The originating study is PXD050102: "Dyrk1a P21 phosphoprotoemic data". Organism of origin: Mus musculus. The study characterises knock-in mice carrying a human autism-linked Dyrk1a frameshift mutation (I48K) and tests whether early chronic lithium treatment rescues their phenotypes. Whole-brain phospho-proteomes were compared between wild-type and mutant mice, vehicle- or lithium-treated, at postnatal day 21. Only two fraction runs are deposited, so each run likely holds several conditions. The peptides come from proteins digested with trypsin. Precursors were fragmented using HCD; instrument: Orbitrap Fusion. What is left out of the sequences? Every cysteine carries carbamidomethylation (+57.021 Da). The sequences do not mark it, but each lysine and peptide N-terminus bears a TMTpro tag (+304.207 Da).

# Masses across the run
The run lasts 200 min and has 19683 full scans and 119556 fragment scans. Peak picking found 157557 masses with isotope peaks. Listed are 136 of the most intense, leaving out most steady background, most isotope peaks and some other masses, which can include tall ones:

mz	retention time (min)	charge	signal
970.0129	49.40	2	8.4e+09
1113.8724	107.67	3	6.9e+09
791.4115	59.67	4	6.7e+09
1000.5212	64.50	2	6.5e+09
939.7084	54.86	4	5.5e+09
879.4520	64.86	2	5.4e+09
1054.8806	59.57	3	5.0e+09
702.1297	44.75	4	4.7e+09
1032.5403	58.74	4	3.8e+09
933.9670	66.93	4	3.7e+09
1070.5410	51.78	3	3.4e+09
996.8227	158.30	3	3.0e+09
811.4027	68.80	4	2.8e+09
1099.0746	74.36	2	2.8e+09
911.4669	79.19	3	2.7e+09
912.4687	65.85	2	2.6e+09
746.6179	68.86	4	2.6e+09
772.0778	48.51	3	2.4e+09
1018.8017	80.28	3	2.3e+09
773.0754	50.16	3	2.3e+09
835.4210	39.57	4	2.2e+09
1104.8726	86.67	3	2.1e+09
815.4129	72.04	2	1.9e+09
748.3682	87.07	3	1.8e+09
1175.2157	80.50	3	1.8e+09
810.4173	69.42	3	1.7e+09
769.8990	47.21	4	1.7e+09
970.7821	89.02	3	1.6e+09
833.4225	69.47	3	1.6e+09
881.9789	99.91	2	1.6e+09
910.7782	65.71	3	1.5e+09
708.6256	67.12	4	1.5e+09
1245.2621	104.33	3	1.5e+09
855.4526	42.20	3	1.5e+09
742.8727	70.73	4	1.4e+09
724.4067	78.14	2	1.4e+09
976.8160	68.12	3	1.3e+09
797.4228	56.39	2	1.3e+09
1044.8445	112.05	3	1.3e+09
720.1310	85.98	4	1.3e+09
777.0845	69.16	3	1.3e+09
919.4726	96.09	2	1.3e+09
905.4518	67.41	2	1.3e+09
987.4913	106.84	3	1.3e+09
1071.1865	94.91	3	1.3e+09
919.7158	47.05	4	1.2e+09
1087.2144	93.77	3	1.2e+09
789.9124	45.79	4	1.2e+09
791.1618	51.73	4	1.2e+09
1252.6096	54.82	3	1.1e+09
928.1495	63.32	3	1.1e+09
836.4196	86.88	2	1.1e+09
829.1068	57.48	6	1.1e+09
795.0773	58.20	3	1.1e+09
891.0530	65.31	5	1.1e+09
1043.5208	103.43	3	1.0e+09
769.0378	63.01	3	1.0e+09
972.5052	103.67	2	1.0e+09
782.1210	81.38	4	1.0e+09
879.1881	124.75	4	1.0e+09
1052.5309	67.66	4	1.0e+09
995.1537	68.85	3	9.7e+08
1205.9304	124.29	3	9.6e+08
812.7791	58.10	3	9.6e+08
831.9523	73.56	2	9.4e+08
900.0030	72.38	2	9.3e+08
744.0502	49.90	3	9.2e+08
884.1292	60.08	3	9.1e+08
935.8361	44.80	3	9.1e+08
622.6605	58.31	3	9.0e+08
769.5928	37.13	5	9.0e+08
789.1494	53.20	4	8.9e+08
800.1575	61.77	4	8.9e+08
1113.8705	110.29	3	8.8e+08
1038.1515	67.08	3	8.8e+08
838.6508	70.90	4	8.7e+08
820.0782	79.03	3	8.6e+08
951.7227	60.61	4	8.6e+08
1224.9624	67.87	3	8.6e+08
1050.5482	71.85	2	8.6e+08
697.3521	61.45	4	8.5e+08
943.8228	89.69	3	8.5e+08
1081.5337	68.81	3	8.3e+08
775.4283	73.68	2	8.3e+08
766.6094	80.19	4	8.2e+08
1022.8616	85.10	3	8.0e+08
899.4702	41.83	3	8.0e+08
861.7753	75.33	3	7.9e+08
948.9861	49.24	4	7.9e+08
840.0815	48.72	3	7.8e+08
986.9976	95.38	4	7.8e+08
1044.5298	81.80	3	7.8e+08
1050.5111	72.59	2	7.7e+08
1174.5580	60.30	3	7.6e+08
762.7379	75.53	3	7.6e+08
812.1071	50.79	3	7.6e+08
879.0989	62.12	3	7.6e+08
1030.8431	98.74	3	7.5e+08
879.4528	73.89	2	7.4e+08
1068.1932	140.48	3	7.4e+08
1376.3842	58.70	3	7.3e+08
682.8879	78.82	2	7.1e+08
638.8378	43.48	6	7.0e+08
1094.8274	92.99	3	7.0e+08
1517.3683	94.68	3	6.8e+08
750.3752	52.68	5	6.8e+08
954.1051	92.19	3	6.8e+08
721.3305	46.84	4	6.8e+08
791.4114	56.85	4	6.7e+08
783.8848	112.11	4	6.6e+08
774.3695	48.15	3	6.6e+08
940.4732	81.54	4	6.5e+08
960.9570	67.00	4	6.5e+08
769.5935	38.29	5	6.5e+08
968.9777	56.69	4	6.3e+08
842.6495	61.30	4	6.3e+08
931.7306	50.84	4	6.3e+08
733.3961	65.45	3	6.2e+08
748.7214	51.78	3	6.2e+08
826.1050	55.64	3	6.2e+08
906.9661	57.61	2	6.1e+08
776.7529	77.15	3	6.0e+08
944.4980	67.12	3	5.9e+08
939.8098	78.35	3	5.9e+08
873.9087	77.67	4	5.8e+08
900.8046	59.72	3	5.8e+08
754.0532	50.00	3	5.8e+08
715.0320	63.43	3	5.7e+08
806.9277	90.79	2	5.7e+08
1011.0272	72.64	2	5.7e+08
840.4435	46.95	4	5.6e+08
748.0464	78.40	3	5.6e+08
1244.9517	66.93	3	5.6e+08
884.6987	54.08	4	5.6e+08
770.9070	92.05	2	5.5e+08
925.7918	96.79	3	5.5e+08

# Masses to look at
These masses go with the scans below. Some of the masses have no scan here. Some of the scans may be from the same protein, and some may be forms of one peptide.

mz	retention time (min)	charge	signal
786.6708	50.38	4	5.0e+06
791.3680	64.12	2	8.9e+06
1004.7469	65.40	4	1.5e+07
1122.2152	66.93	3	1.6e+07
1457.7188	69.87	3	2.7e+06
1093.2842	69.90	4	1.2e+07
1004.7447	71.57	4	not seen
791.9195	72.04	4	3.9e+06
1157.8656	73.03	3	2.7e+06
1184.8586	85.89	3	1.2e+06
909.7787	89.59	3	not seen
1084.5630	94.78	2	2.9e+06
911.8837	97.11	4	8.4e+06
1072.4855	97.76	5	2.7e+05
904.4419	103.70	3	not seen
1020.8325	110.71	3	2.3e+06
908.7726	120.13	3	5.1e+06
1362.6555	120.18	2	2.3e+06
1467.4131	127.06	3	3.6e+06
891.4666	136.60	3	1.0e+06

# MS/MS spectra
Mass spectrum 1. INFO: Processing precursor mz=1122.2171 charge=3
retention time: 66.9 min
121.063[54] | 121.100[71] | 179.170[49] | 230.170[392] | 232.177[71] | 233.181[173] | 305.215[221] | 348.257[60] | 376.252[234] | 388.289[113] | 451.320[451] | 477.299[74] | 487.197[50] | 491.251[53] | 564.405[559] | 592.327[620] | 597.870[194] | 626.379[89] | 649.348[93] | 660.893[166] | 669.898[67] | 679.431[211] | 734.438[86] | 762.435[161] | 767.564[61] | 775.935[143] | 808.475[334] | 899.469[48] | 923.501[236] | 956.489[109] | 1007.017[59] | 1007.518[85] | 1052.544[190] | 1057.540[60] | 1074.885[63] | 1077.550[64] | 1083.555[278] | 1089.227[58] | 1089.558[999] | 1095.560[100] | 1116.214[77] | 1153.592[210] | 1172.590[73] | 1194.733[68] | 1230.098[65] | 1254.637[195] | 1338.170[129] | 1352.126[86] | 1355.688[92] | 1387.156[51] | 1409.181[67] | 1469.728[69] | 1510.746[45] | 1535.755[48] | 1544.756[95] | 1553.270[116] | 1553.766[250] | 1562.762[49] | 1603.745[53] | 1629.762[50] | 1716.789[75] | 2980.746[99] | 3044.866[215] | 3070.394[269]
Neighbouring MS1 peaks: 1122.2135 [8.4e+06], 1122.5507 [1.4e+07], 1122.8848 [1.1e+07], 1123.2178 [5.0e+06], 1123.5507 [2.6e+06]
Peak annotations: 451.320 is y_1 +K, 564.405 is y_2 +L, 679.431 is y_3 +D, 808.475 is y_4 +E, 923.501 is y_5 +D, 1052.544 is y_6 +E, 1153.592 is y_7 +T, 1254.637 is y_8 +T, 1355.688 is y_9 +T, 1469.728 is y_10 +N, 1629.762 is y_11 +C, 1716.789 is y_12 +S, 1387.156 is y_19 2+, 376.252 is b_1 +A, 477.299 is b_2 +T, 592.327 is b_3 +D, 649.348 is b_4 +G, 762.435 is b_5 +I, 1194.733 is b_6 +K, 597.870 is b_6 2+, 626.379 is b_7 2+ +G, 1338.170 is y_19-H3PO4 2+, 660.893 is b_8-H3PO4 2+, 775.935 is b_10-H3PO4 2+, 899.469 is b_12-H3PO4 2+, 956.489 is b_13-H3PO4 2+, 1007.017 is b_14-H3PO4 2+, 1057.540 is b_15-H3PO4 2+, 1172.590 is b_17-H3PO4 2+, 1230.098 is b_18-H3PO4 2+, 1352.126 is b_20-H3PO4 2+, 348.257 is a_1, 734.438 is a_5, 1089.558 is precursor-H3PO4 3+, 1116.214 is precursor-H2O 3+, 305.215 is tag ion, 1007.518 is b_14-H3PO4 2+ 13C
Top candidate: ATDGIKGS[+79.9663]TESCNTTTEDEDLK
Estimated probability: 75%
Lower-ranked matches: ATDGIKGST[+79.9663]ESCNTTTEDEDLK (20%)
The fragments leave the site open.
Protein: Calcium/calmodulin-dependent protein kinase II gamma (Camk2g, A0A286YCB8)

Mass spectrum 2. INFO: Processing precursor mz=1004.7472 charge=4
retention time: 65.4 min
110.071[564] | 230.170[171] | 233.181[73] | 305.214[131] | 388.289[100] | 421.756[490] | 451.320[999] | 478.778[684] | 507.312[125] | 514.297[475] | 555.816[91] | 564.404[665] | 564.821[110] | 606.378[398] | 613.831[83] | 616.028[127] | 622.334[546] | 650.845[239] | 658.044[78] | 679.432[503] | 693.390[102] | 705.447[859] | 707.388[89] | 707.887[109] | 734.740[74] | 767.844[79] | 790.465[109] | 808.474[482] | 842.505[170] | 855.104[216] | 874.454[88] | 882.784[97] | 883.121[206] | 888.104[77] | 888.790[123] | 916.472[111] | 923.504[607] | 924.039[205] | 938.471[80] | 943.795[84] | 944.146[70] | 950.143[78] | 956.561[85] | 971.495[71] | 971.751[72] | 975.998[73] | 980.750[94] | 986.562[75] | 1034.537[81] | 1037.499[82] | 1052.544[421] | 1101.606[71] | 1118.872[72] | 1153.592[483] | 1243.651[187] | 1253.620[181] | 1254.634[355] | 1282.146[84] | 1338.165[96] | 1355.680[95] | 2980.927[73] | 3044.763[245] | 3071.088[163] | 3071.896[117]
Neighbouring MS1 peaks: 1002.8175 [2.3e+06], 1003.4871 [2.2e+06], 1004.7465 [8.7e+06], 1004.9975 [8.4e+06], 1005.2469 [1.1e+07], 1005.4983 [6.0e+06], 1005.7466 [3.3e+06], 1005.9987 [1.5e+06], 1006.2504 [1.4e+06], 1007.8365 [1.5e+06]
Peak annotations: 451.320 is y_1 +K, 564.404 is y_2 +L, 679.432 is y_3 +D, 808.474 is y_4 +E, 923.504 is y_5 +D, 1052.544 is y_6 +E, 1153.592 is y_7 +T, 1254.634 is y_8 +T, 1355.680 is y_9 +T, 507.312 is b_2 +TT, 606.378 is b_3 +V, 705.447 is b_4 +V, 842.505 is b_5 +H, 421.756 is b_5 2+, 478.778 is b_6 2+ +N, 514.297 is b_7 2+ +A, 564.821 is b_8 2+ +T, 1243.651 is b_9 +D, 622.334 is b_9 2+, 650.845 is b_10 2+ +G, 707.388 is b_11 2+ +I, 616.028 is b_12 3+ +K, 790.465 is y_4-H2O, 1034.537 is y_6-H2O, 1338.165 is y_19-H3PO4 2+, 555.816 is b_8-H2O 2+, 986.562 is b_14-H3PO4 2+, 1101.606 is b_16-H3PO4 2+, 1282.146 is b_19-H3PO4 2+, 110.071 is Imm-H, 305.214 is tag ion, 707.887 is b_11 2+ 13C
Top candidate: TTVVHNATDGIKGS[+79.9663]TESCNTTTEDEDLK
Estimated probability: 75%
Lower-ranked matches: TTVVHNATDGIKGST[+79.9663]ESCNTTTEDEDLK (10%); TTVVHNATDGIKGSTES[+79.9663]CNTTTEDEDLK (10%)
The fragments leave the site open.
Protein: Calcium/calmodulin-dependent protein kinase II gamma (Camk2g, A0A286YCB8)

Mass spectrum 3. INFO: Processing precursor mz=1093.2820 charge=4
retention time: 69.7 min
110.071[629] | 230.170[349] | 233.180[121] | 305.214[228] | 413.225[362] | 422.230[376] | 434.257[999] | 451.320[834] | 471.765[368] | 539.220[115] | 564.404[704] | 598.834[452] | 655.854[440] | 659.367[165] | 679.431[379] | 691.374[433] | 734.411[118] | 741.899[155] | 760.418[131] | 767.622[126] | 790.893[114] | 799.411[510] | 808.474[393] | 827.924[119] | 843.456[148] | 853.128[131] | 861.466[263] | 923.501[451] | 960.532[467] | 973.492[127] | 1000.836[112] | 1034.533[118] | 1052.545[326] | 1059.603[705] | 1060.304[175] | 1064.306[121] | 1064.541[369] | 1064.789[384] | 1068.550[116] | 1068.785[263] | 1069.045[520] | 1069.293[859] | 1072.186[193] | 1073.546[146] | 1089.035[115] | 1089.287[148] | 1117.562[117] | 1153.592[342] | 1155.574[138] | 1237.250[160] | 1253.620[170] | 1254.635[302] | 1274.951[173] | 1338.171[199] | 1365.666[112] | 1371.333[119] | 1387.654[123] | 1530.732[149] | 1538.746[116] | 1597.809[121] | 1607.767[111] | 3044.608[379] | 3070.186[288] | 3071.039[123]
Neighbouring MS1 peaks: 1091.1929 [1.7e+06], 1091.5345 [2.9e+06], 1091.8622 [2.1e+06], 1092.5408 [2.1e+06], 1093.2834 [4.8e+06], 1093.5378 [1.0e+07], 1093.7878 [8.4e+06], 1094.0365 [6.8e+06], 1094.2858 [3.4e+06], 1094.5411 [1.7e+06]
Peak annotations: 451.320 is y_1 +K, 564.404 is y_2 +L, 679.431 is y_3 +D, 808.474 is y_4 +E, 923.501 is y_5 +D, 1052.545 is y_6 +E, 1153.592 is y_7 +T, 1254.635 is y_8 +T, 434.257 is b_1 +E, 659.367 is b_3 +PQ, 760.418 is b_4 +T, 861.466 is b_5 +T, 960.532 is b_6 +V, 1059.603 is b_7 +V, 598.834 is b_8 2+ +H, 655.854 is b_9 2+ +N, 691.374 is b_10 2+ +A, 741.899 is b_11 2+ +T, 1597.809 is b_12 +D, 799.411 is b_12 2+, 827.924 is b_13 2+ +G, 1034.533 is y_6-H2O, 1338.171 is y_19-H3PO4 2+, 1538.746 is y_23-H3PO4 2+, 843.456 is b_5-H2O, 790.893 is b_12-NH3 2+, 1068.785 is precursor-H3PO4 4+, 1089.035 is precursor-NH3 4+, 110.071 is Imm-H, 305.214 is tag ion, 1069.045 is precursor-H3PO4 4+ 13C, 1069.293 is precursor-H3PO4 4+ 13C2, 1089.287 is precursor-NH3 4+ 13C
Top candidate: EPQTTVVHNATDGIKGS[+79.9663]TESCNTTTEDEDLK
Estimated probability: 35%
Lower-ranked matches: EPQTTVVHNATDGIKGSTES[+79.9663]CNTTTEDEDLK (35%); EPQTTVVHNATDGIKGST[+79.9663]ESCNTTTEDEDLK (15%); EPQTTVVHNATDGIKGSTESCNT[+79.9663]TTEDEDLK (10%)
The fragments leave the site open.
Protein: Calcium/calmodulin-dependent protein kinase II gamma (Camk2g, A0A286YCB8)

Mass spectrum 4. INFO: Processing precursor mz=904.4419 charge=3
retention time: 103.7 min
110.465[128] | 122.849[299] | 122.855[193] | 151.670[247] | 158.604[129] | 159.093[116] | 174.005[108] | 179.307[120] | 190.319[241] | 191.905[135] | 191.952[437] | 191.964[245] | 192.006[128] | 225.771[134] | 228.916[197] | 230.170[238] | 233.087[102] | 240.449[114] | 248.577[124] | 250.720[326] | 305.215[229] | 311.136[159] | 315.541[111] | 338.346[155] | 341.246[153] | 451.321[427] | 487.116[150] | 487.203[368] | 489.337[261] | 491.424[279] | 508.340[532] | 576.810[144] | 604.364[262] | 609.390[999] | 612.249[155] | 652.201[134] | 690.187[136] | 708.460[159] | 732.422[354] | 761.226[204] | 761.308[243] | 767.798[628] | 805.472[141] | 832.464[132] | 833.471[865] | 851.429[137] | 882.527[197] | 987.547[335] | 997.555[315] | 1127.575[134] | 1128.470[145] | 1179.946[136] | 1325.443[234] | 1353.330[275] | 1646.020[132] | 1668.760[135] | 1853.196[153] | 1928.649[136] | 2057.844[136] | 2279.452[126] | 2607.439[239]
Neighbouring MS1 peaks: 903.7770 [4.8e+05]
Peak annotations: 451.321 is y_1 +K, 508.340 is y_2 +G, 609.390 is y_3 +T, 708.460 is y_4 +V, 882.527 is y_6 +SS, 997.555 is y_7 +D, 489.337 is b_2 +AL, 604.364 is b_3 +D, 732.422 is b_4 +Q, 833.471 is b_5 +T, 987.547 is b_7 +PG, 805.472 is a_5, 305.215 is tag ion
Top candidate: ALDQTPGSS[+79.9663]MDNLDSSVTGK
Estimated probability: 55%
Lower-ranked matches: ALDQTPGS[+79.9663]SMDNLDSSVTGK (40%)
The fragments leave the site open.
Protein: Roundabout homolog 2 (Robo2, Q7TPD3)

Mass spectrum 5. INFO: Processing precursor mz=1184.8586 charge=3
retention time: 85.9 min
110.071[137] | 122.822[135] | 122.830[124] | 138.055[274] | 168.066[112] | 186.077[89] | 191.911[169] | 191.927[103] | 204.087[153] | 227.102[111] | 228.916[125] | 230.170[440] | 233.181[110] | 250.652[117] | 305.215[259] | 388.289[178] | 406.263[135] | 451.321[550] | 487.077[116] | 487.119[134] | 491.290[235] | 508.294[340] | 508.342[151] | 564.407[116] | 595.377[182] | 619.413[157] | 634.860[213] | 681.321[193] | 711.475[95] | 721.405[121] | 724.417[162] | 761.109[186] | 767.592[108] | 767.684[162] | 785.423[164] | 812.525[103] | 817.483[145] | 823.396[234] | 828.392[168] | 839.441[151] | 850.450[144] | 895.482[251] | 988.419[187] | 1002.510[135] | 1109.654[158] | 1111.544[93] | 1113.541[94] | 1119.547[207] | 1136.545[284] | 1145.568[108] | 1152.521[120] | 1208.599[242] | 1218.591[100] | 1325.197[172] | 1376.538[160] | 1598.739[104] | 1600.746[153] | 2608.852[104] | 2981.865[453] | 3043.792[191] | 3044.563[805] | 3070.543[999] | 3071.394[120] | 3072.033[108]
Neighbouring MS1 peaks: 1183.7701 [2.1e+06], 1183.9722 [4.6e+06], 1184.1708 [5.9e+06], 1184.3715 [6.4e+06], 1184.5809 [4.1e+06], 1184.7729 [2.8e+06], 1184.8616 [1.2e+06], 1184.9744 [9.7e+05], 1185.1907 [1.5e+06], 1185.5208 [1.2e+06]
Peak annotations: 451.321 is y_1 +K, 508.342 is y_2 +G, 595.377 is y_3 +S, 724.417 is y_4 +E, 839.441 is y_5 +D, 1002.510 is y_6 +Y, 1218.591 is y_8 +SE, 634.860 is b_5 2+, 785.423 is b_8 2+ +TAE, 1113.541 is y_7-H2O, 305.215 is tag ion
Top candidate: KETWDTAEEDS[+79.9663]GT[+79.9663]DSEYDESGK selected as M+1
Estimated probability: 75%
Lower-ranked matches: KETWDTAEEDS[+79.9663]GTDS[+79.9663]EYDESGK selected as M+1 (5%)
The fragments leave the site open.
Protein: Ubiquitin carboxyl-terminal hydrolase 47 (Usp47, Q8BY87), if the peptide is right

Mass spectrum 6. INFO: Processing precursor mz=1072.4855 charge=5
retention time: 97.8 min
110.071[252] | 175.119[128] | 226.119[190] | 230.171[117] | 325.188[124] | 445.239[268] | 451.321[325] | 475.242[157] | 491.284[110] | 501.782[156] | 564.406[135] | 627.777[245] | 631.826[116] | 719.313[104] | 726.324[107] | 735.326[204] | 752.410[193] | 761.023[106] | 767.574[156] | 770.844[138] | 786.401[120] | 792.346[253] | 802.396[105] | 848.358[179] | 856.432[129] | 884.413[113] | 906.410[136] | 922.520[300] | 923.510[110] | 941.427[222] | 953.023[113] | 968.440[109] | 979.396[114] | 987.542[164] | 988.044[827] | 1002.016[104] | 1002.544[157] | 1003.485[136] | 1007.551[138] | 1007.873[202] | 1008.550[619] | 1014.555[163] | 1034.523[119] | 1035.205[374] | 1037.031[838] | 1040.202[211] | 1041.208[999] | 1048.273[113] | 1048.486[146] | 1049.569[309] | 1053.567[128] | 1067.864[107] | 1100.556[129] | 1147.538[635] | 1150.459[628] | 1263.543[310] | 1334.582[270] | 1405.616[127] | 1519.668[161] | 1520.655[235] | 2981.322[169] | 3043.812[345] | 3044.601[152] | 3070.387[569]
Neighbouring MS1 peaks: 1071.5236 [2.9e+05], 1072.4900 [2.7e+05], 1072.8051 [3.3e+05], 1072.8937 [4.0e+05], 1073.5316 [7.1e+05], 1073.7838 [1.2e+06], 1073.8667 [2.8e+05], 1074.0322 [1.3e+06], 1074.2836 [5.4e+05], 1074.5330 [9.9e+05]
Peak annotations: no assignments
Top candidate: unknown

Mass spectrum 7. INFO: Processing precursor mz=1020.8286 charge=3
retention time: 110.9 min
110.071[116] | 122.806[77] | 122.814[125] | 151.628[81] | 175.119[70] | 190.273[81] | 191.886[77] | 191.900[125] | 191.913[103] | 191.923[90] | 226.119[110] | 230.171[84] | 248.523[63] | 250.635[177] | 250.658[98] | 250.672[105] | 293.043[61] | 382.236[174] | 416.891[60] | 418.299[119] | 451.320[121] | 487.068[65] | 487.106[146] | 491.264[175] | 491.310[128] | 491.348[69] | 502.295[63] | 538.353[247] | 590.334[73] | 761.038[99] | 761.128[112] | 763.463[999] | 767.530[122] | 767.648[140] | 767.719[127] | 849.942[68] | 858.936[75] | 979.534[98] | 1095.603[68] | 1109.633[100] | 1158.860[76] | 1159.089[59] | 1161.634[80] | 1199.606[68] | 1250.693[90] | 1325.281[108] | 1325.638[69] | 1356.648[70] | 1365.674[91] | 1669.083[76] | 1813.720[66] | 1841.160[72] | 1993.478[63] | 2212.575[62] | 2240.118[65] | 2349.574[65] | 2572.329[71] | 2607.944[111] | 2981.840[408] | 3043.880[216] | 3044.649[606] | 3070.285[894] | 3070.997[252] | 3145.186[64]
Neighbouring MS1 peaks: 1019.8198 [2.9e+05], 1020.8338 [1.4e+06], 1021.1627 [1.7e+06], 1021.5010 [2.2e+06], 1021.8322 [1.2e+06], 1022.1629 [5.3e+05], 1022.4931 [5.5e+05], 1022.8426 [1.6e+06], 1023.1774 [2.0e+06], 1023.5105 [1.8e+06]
Peak annotations: 451.320 is y_1 +K, 538.353 is y_2 +S, 763.463 is y_4 +PQ, 382.236 is y_4 2+, 418.299 is b_1 +L, 979.534 is b_8, 1250.693 is b_11 +SLA, 1161.634 is b_10-H2O
Top candidate: LSAASSASSLASAGS[+79.9663]AEGAS[+79.9663]GIPQSK
Estimated probability: 20%
Lower-ranked matches: LSAASSASSLAS[+79.9663]AGSAEGAS[+79.9663]GIPQSK (20%); LSAASSASSLAS[+79.9663]AGS[+79.9663]AEGASGIPQSK (20%)
The fragments leave the site open.
Protein: ABI gene family member 3 (Abi3, Q8BYZ1), if the peptide is right

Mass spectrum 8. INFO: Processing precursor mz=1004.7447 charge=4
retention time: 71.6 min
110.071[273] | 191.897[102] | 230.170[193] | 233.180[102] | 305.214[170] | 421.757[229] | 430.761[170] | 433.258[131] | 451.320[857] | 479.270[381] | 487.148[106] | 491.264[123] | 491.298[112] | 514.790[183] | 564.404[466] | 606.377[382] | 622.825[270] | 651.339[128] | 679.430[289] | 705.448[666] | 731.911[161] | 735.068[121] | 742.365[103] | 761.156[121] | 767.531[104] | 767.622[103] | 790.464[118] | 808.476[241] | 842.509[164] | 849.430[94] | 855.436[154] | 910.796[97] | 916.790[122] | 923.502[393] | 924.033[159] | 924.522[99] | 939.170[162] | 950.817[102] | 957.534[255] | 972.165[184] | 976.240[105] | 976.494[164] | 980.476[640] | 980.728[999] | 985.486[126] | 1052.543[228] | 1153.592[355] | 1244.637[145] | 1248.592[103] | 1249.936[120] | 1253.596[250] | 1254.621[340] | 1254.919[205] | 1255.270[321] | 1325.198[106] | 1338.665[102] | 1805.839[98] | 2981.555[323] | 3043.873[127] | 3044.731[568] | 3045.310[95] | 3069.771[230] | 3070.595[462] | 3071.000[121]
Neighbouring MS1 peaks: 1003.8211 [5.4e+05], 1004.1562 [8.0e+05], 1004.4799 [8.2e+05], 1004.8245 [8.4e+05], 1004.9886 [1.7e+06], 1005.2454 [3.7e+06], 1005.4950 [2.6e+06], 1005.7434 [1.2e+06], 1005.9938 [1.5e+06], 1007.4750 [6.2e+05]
Peak annotations: 451.320 is y_1 +K, 564.404 is y_2 +L, 679.430 is y_3 +D, 808.476 is y_4 +E, 923.502 is y_5 +D, 1052.543 is y_6 +E, 1153.592 is y_7 +T, 606.377 is b_3 +TTV, 705.448 is b_4 +V, 842.509 is b_5 +H, 421.757 is b_5 2+, 790.464 is y_4-H2O, 1338.665 is y_9-NH3, 110.071 is Imm-H, 305.214 is tag ion
Top candidate: TTVVHNAT[+79.9663]DGIKGSTESCNTTTEDEDLK
Estimated probability: 35%
Lower-ranked matches: TTVVHNATDGIKGS[+79.9663]TESCNTTTEDEDLK (20%); TTVVHNATDGIKGSTES[+79.9663]CNTTTEDEDLK (20%); TTVVHNATDGIKGST[+79.9663]ESCNTTTEDEDLK (10%)
The fragments leave the site open.
Protein: Calcium/calmodulin-dependent protein kinase II gamma (Camk2g, A0A286YCB8)

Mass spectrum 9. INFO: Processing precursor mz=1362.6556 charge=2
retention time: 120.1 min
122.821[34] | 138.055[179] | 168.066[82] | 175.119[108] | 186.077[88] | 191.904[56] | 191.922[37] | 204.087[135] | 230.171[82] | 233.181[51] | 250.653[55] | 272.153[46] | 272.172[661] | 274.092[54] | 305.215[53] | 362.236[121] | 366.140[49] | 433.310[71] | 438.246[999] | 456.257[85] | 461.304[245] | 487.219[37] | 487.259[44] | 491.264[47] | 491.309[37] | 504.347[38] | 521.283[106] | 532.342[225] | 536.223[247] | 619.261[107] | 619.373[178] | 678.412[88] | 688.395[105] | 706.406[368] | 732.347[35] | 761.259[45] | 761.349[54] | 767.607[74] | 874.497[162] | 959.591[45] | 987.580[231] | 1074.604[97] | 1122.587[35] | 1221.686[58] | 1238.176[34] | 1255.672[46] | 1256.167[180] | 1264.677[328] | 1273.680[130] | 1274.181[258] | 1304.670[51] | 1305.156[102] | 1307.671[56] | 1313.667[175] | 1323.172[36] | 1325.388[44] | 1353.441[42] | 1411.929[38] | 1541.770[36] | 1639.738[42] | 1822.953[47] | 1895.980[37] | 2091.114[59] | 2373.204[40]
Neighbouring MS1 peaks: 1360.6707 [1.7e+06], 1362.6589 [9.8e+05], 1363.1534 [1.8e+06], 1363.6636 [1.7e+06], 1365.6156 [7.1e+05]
Peak annotations: 175.119 is y_1 +R, 272.172 is y_2 +P, 536.223 is y_4 +PS[+79.9663], 362.236 is b_1 +G, 461.304 is b_2 +V, 532.342 is b_3 +A, 619.373 is b_4 +S, 706.406 is b_5 +S, 874.497 is b_7 +PA, 987.580 is b_8 +I, 1074.604 is b_9 +S, 1221.686 is b_10 +F, 438.246 is y_4-H3PO4, 619.261 is y_5-H3PO4, 732.347 is y_6-H3PO4, 1639.738 is y_15-H3PO4, 688.395 is b_5-H2O, 2091.114 is b_19-H3PO4, 433.310 is a_2, 504.347 is a_3, 678.412 is a_5, 959.591 is a_8, 1313.667 is precursor-H3PO4 2+, 305.215 is tag ion
Top candidate: GVASSPAISFGQQSTATLT[+79.9663]PS[+79.9663]PR
Estimated probability: 99%
Protein: Roundabout homolog 2 (Robo2, Q7TPD3)

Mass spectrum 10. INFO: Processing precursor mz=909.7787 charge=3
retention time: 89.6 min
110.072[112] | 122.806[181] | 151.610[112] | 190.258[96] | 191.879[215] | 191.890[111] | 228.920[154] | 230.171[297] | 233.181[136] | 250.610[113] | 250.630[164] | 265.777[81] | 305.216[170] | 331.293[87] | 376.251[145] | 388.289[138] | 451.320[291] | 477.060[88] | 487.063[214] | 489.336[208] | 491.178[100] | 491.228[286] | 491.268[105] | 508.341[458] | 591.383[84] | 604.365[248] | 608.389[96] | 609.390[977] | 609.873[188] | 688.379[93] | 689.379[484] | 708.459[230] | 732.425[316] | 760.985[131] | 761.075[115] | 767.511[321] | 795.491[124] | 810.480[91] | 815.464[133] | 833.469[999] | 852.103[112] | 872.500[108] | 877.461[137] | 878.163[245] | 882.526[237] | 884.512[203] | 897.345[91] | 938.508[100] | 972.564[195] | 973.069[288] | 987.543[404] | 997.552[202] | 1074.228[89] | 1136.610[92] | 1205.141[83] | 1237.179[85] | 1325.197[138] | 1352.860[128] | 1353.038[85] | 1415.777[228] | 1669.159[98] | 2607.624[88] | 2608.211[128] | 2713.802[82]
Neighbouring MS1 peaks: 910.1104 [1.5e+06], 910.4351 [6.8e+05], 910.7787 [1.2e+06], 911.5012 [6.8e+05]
Peak annotations: 451.320 is y_1 +K, 508.341 is y_2 +G, 609.390 is y_3 +T, 708.459 is y_4 +V, 795.491 is y_5 +S, 882.526 is y_6 +S, 997.552 is y_7 +D, 376.251 is b_1 +A, 489.336 is b_2 +L, 604.365 is b_3 +D, 732.425 is b_4 +Q, 833.469 is b_5 +T, 987.543 is b_7 +PG, 591.383 is y_3-H2O, 815.464 is b_5-H2O, 305.216 is tag ion
Top candidate: ALDQTPGSS[+79.9663]M[+15.9949]DNLDSSVTGK
Estimated probability: 70%
Lower-ranked matches: ALDQTPGS[+79.9663]SM[+15.9949]DNLDSSVTGK (25%)
The fragments leave the site open.
Protein: Roundabout homolog 2 (Robo2, Q7TPD3)

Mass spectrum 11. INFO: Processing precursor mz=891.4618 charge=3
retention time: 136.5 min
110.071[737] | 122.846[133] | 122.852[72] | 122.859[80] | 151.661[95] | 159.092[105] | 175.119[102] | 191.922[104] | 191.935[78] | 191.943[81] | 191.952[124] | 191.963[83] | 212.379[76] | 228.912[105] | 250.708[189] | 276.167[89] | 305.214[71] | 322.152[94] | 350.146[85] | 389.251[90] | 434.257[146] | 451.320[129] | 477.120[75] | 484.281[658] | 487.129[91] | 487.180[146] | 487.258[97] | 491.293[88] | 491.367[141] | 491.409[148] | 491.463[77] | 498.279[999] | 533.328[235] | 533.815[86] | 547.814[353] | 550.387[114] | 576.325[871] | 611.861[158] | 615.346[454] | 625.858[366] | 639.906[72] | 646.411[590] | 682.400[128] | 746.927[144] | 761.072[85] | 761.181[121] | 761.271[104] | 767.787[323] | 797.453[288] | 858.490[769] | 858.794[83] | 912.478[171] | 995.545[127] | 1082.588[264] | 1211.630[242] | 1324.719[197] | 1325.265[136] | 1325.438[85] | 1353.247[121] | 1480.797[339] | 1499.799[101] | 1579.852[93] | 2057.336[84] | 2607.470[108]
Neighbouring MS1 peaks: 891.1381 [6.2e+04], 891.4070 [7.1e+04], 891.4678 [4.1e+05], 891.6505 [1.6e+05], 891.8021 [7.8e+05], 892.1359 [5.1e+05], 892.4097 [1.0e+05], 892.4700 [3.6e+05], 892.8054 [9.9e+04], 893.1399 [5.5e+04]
Peak annotations: 175.119 is y_1 +R, 276.167 is y_2 +T, 389.251 is y_3 +I, 615.346 is y_5 +PE, 434.257 is b_1 +E, 533.328 is b_2 +V, 646.411 is b_3 +L, 858.490 is b_5 +PD, 995.545 is b_6 +H, 498.279 is b_6 2+, 547.814 is b_7 2+ +V, 576.325 is b_8 2+ +G, 625.858 is b_9 2+ +V, 682.400 is b_10 2+ +L, 746.927 is b_11 2+ +E, 797.453 is y_7-H3PO4, 912.478 is y_8-H3PO4, 1082.588 is y_10-H3PO4, 1211.630 is y_11-H3PO4, 1324.719 is y_12-H3PO4, 1480.797 is y_14-H3PO4, 350.146 is internal-PDH, 110.071 is Imm-H, 305.214 is tag ion
Top candidate: EVLPDHVGVLEGIDLS[+79.9663]PEITR
Estimated probability: 99%
Protein: EPM2A-interacting protein 1 (Epm2aip1, Q8VEH5)

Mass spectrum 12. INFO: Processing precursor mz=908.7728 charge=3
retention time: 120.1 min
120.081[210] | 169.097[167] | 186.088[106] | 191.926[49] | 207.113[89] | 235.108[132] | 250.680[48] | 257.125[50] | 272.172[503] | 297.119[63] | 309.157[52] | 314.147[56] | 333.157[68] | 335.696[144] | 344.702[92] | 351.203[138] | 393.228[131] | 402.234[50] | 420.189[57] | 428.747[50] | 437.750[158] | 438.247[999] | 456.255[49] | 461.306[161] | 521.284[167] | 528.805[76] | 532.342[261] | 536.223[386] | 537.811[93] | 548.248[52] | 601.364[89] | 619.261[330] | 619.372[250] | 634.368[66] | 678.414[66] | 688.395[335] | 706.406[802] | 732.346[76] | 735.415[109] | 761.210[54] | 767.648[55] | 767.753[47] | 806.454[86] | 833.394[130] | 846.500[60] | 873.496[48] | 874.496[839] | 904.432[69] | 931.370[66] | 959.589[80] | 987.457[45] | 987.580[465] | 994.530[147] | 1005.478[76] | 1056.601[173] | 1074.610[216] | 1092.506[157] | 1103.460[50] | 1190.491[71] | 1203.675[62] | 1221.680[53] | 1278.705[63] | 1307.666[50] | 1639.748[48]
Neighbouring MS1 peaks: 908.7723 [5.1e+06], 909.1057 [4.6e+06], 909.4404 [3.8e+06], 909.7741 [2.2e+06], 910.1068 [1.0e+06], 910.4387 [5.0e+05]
Same neutral mass as scan 9, in a different charge state and at about the same time. Recurring here: that scan's b_4, b_5, b_7, b_8, b_9, b_10, y_2 and y_4.
Peak annotations: 272.172 is y_2 +PR, 536.223 is y_4 +PS[+79.9663], 931.370 is y_7 +TLT[+79.9663], 1103.460 is y_9 +TA, 1190.491 is y_10 +S, 461.306 is b_2 +GV, 532.342 is b_3 +A, 619.372 is b_4 +S, 706.406 is b_5 +S, 874.496 is b_7 +PA, 987.580 is b_8 +I, 1074.610 is b_9 +S, 1221.680 is b_10 +F, 1278.705 is b_11 +G, 438.247 is y_4-H3PO4, 619.261 is y_5-H3PO4, 732.346 is y_6-H3PO4, 833.394 is y_7-H3PO4, 904.432 is y_8-H3PO4, 1005.478 is y_9-H3PO4, 1092.506 is y_10-H3PO4, 1639.748 is y_15-H3PO4, 601.364 is b_4-H2O, 688.395 is b_5-H2O, 1056.601 is b_9-H2O, 1203.675 is b_10-H2O, 678.414 is a_5, 846.500 is a_7, 959.589 is a_8, 169.097 is internal-PA, 186.088 is internal-GQ, 207.113 is internal-SF-CO, 235.108 is internal-SF, 257.125 is internal-QQ, 314.147 is internal-GQQ, 333.157 is internal-FGQ, 420.189 is internal-SFGQ, 120.081 is Imm-F
Top candidate: GVASSPAISFGQQSTATLT[+79.9663]PS[+79.9663]PR
Estimated probability: 99%
Protein: Roundabout homolog 2 (Robo2, Q7TPD3)

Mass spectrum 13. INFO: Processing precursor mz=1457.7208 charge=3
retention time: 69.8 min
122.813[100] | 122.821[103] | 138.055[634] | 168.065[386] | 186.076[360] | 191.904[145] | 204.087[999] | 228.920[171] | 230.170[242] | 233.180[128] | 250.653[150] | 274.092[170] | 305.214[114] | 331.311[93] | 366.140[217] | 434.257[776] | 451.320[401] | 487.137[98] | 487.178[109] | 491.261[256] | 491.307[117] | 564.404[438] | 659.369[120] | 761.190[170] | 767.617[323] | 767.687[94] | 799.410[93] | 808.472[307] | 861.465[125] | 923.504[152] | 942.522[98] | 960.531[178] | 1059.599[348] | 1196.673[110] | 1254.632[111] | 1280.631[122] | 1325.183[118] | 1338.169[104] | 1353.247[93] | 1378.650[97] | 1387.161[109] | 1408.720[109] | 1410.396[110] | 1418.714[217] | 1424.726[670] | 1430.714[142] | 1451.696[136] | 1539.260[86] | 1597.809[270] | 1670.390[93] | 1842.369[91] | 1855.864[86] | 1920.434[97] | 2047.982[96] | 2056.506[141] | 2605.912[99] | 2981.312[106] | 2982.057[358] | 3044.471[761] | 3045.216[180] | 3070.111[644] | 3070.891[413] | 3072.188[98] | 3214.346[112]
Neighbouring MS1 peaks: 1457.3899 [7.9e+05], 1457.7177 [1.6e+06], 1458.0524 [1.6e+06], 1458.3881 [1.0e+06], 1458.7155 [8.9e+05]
Peak annotations: 451.320 is y_1 +K, 564.404 is y_2 +L, 808.472 is y_4 +ED, 923.504 is y_5 +D, 1254.632 is y_8 +TTE, 1387.161 is y_19 2+, 434.257 is b_1 +E, 659.369 is b_3 +PQ, 861.465 is b_5 +TT, 960.531 is b_6 +V, 1059.599 is b_7 +V, 1597.809 is b_12, 799.410 is b_12 2+, 1338.169 is y_19-H3PO4 2+, 1378.650 is y_19-NH3 2+, 942.522 is b_6-H2O, 1424.726 is precursor-H3PO4 3+, 1451.696 is precursor-NH3 3+, 305.214 is tag ion
Top candidate: EPQTTVVHNATDGIKGSTESCNT[+79.9663]TTEDEDLK selected as M+1
Estimated probability: 25%
Lower-ranked matches: EPQTTVVHNATDGIKGS[+79.9663]TESCNTTTEDEDLK selected as M+1 (25%); EPQTTVVHNATDGIKGSTES[+79.9663]CNTTTEDEDLK selected as M+1 (20%); EPQTTVVHNATDGIKGST[+79.9663]ESCNTTTEDEDLK selected as M+1 (10%)
The fragments leave the site open.
Protein: Calcium/calmodulin-dependent protein kinase II gamma (Camk2g, A0A286YCB8)

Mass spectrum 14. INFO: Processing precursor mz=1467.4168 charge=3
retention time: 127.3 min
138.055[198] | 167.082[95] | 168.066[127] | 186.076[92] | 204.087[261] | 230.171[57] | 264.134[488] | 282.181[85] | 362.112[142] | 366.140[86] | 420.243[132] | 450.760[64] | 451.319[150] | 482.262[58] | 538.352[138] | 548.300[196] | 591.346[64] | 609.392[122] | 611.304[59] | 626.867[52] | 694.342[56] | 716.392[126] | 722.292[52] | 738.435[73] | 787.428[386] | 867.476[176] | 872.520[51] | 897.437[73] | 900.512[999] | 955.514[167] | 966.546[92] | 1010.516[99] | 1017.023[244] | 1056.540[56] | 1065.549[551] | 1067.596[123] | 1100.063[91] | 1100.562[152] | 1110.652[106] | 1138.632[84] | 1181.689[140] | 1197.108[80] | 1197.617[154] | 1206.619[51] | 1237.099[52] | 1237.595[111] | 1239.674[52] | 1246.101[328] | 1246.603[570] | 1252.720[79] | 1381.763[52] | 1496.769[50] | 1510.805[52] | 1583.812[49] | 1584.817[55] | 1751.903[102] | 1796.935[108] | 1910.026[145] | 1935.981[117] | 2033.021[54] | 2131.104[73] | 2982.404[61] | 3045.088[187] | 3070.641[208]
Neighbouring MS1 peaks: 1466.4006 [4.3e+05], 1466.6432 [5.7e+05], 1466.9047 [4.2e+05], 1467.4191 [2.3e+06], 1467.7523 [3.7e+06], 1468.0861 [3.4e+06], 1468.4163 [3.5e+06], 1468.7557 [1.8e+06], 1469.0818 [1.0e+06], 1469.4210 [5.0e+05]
Peak annotations: no assignments
Top candidate: unknown

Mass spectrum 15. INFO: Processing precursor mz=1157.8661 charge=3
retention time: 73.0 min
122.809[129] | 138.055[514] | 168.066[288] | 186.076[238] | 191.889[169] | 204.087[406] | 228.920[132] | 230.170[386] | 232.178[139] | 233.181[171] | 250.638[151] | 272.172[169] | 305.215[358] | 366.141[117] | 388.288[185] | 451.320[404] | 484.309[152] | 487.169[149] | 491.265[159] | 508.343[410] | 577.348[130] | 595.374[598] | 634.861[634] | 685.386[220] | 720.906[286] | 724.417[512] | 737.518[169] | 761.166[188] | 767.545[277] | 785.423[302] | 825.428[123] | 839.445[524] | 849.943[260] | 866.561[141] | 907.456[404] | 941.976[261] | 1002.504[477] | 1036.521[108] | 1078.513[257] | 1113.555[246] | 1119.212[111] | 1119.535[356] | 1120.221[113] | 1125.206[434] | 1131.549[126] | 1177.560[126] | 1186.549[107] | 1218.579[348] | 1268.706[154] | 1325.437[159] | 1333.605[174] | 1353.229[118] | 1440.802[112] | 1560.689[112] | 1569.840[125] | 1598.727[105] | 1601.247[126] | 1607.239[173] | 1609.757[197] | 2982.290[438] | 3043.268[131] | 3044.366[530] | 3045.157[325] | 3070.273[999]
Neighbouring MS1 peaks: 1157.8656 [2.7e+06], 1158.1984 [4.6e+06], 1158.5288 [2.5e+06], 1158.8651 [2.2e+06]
Peak annotations: 451.320 is y_1 +K, 508.343 is y_2 +G, 595.374 is y_3 +S, 724.417 is y_4 +E, 839.445 is y_5 +D, 1002.504 is y_6 +Y, 1131.549 is y_7 +E, 1218.579 is y_8 +S, 1333.605 is y_9 +D, 737.518 is b_1 +K, 866.561 is b_2 +E, 484.309 is b_3 2+ +T, 577.348 is b_4 2+ +W, 1268.706 is b_5 +D, 634.861 is b_5 2+, 685.386 is b_6 2+ +T, 1440.802 is b_7 +A, 720.906 is b_7 2+, 1569.840 is b_8 +E, 785.423 is b_8 2+, 849.943 is b_9 2+ +E, 907.456 is b_10 2+ +D, 1560.689 is y_12-H3PO4, 941.976 is b_11-H3PO4 2+, 1078.513 is b_14-H3PO4 2+, 1186.549 is b_16-H3PO4 2+, 1125.206 is precursor-H3PO4 3+, 305.215 is tag ion
Top candidate: KETWDTAEEDS[+79.9663]GTDSEYDESGK
Estimated probability: 80%
Lower-ranked matches: KETWDTAEEDSGT[+79.9663]DSEYDESGK (15%)
The fragments leave the site open.
Protein: Ubiquitin carboxyl-terminal hydrolase 47 (Usp47, Q8BY87)

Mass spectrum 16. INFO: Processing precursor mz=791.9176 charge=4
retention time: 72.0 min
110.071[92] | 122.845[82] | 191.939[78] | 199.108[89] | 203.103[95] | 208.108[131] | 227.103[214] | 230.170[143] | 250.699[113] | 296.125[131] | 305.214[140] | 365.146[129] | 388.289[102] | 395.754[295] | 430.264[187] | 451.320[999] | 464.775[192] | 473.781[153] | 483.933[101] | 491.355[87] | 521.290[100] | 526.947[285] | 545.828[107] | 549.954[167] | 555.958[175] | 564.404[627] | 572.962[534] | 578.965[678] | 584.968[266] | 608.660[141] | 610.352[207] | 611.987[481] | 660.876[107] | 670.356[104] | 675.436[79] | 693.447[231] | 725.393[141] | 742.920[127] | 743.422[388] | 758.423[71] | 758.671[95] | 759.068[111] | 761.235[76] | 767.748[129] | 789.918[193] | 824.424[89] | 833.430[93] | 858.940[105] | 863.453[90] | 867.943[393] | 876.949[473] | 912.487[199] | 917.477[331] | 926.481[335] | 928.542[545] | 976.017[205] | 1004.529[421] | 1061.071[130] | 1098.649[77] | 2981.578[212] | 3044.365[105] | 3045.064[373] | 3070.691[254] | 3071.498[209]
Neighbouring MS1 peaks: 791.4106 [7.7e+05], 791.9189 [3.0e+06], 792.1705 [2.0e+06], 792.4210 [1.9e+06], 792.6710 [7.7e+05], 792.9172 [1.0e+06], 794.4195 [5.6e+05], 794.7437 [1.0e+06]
Peak annotations: 451.320 is y_1 +K, 564.404 is y_2 +L, 693.447 is y_3 +E, 395.754 is y_4 2+ +P, 521.290 is b_2 +TD, 545.828 is b_4 2+ +KH, 610.352 is b_5 2+ +E, 660.876 is b_6 2+ +T, 725.393 is b_7 2+ +E, 483.933 is b_7 3+, 789.918 is b_8 2+ +E, 526.947 is b_8 3+, 833.430 is b_9 2+ +S, 555.958 is b_9 3+, 876.949 is b_10 2+ +S, 584.968 is b_10 3+, 926.481 is b_11 2+ +V, 976.017 is b_12 2+ +V, 1004.529 is b_13 2+ +G, 1061.071 is b_14 2+ +L, 675.436 is y_3-H2O, 430.264 is y_5-H3PO4 2+, 473.781 is y_6-H3PO4 2+, 824.424 is b_9-H2O 2+, 867.943 is b_10-H2O 2+, 917.477 is b_11-H2O 2+, 199.108 is internal-PE-CO, 227.103 is internal-PE, 110.071 is Imm-H, 305.214 is tag ion
Top candidate: TDKHETEESSVVGLSS[+79.9663]PELK
Estimated probability: 98%
Protein: Protein FAM135A (Fam135a, Q6NS59)

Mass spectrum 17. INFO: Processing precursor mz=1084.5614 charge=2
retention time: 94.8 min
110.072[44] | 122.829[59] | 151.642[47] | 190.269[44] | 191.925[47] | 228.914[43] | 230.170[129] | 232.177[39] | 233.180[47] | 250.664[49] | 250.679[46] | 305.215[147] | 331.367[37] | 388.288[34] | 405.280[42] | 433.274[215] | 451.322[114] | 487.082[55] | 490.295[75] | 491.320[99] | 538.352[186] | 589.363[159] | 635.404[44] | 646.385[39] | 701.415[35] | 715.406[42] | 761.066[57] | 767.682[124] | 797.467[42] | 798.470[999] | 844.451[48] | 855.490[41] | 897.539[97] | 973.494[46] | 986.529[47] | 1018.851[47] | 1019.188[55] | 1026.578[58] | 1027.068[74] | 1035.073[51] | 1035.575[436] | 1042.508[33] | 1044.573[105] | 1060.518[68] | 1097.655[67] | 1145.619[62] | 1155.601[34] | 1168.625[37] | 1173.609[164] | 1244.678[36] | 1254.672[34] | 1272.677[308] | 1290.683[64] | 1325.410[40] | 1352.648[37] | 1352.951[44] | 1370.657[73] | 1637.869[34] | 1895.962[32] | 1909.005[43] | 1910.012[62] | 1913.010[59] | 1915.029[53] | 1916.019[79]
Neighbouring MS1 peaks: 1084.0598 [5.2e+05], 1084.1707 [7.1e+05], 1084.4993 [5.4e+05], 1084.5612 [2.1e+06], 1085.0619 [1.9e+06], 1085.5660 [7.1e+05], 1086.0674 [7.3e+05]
Peak annotations: 451.322 is y_1 +K, 538.352 is y_2 +S, 701.415 is y_3 +Y, 798.470 is y_4 +P, 897.539 is y_5 +V, 1097.655 is y_7 +SL, 433.274 is b_1 +Q, 490.295 is b_2 +G, 589.363 is b_3 +V, 646.385 is b_4 +G, 1370.657 is b_10, 1637.869 is y_13-H3PO4, 715.406 is b_5-H3PO4, 844.451 is b_6-H3PO4, 973.494 is b_7-H3PO4, 1060.518 is b_8-H3PO4, 1173.609 is b_9-H3PO4, 1272.677 is b_10-H3PO4, 1352.648 is b_10-H2O, 405.280 is a_1, 1035.575 is precursor-H3PO4 2+, 305.215 is tag ion
Top candidate: QGVGS[+79.9663]EESLVPYSK
Estimated probability: 99%
Protein: Roundabout homolog 2 (Robo2, Q7TPD3)

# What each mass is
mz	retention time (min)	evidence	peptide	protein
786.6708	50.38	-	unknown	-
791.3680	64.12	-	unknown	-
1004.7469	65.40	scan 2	TTVVHNATDGIKGS[+79.9663]TESCNTTTEDEDLK (site uncertain)	Camk2g
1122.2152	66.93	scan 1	ATDGIKGS[+79.9663]TESCNTTTEDEDLK (site uncertain)	Camk2g
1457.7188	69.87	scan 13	EPQTTVVHNATDGIKGSTESCNT[+79.9663]TTEDEDLK selected as M+1 (site uncertain)	Camk2g
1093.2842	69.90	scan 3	EPQTTVVHNATDGIKGS[+79.9663]TESCNTTTEDEDLK (site uncertain)	Camk2g
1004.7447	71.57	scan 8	TTVVHNAT[+79.9663]DGIKGSTESCNTTTEDEDLK (site uncertain)	Camk2g
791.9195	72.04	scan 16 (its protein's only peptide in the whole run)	TDKHETEESSVVGLSS[+79.9663]PELK	Fam135a (rests on one peptide)
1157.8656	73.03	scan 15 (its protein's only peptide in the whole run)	KETWDTAEEDS[+79.9663]GTDSEYDESGK (site uncertain)	Usp47 (rests on one peptide)
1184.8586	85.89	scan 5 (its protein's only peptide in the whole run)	KETWDTAEEDS[+79.9663]GT[+79.9663]DSEYDESGK selected as M+1 (uncertain)	Usp47, if the peptide is right (rests on one peptide)
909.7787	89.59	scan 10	ALDQTPGSS[+79.9663]M[+15.9949]DNLDSSVTGK (site uncertain)	Robo2
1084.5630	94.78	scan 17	QGVGS[+79.9663]EESLVPYSK	Robo2
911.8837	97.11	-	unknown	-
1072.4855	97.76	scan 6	unknown	-
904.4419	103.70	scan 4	ALDQTPGSS[+79.9663]MDNLDSSVTGK (site uncertain)	Robo2
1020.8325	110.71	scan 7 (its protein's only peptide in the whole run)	LSAASSASSLASAGS[+79.9663]AEGAS[+79.9663]GIPQSK (only a guess)	Abi3, if the peptide is right (rests on one peptide)
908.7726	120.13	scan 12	GVASSPAISFGQQSTATLT[+79.9663]PS[+79.9663]PR	Robo2
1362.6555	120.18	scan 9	GVASSPAISFGQQSTATLT[+79.9663]PS[+79.9663]PR	Robo2
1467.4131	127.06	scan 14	unknown	-
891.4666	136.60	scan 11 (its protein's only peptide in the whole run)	EVLPDHVGVLEGIDLS[+79.9663]PEITR	Epm2aip1 (rests on one peptide)

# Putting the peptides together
- Scans 1, 2, 3, 8 and 13: 3 peptides of Calcium/calmodulin-dependent protein kinase II gamma (Camk2g, A0A286YCB8). These scans cover residues 169-199 of its 224 residues.
- Scans 4, 9, 10, 12 and 17: 3 peptides of Roundabout homolog 2 (Robo2, Q7TPD3). These scans cover residues 1139-1161, 1239-1258 and 1401-1414 of its 1470 residues.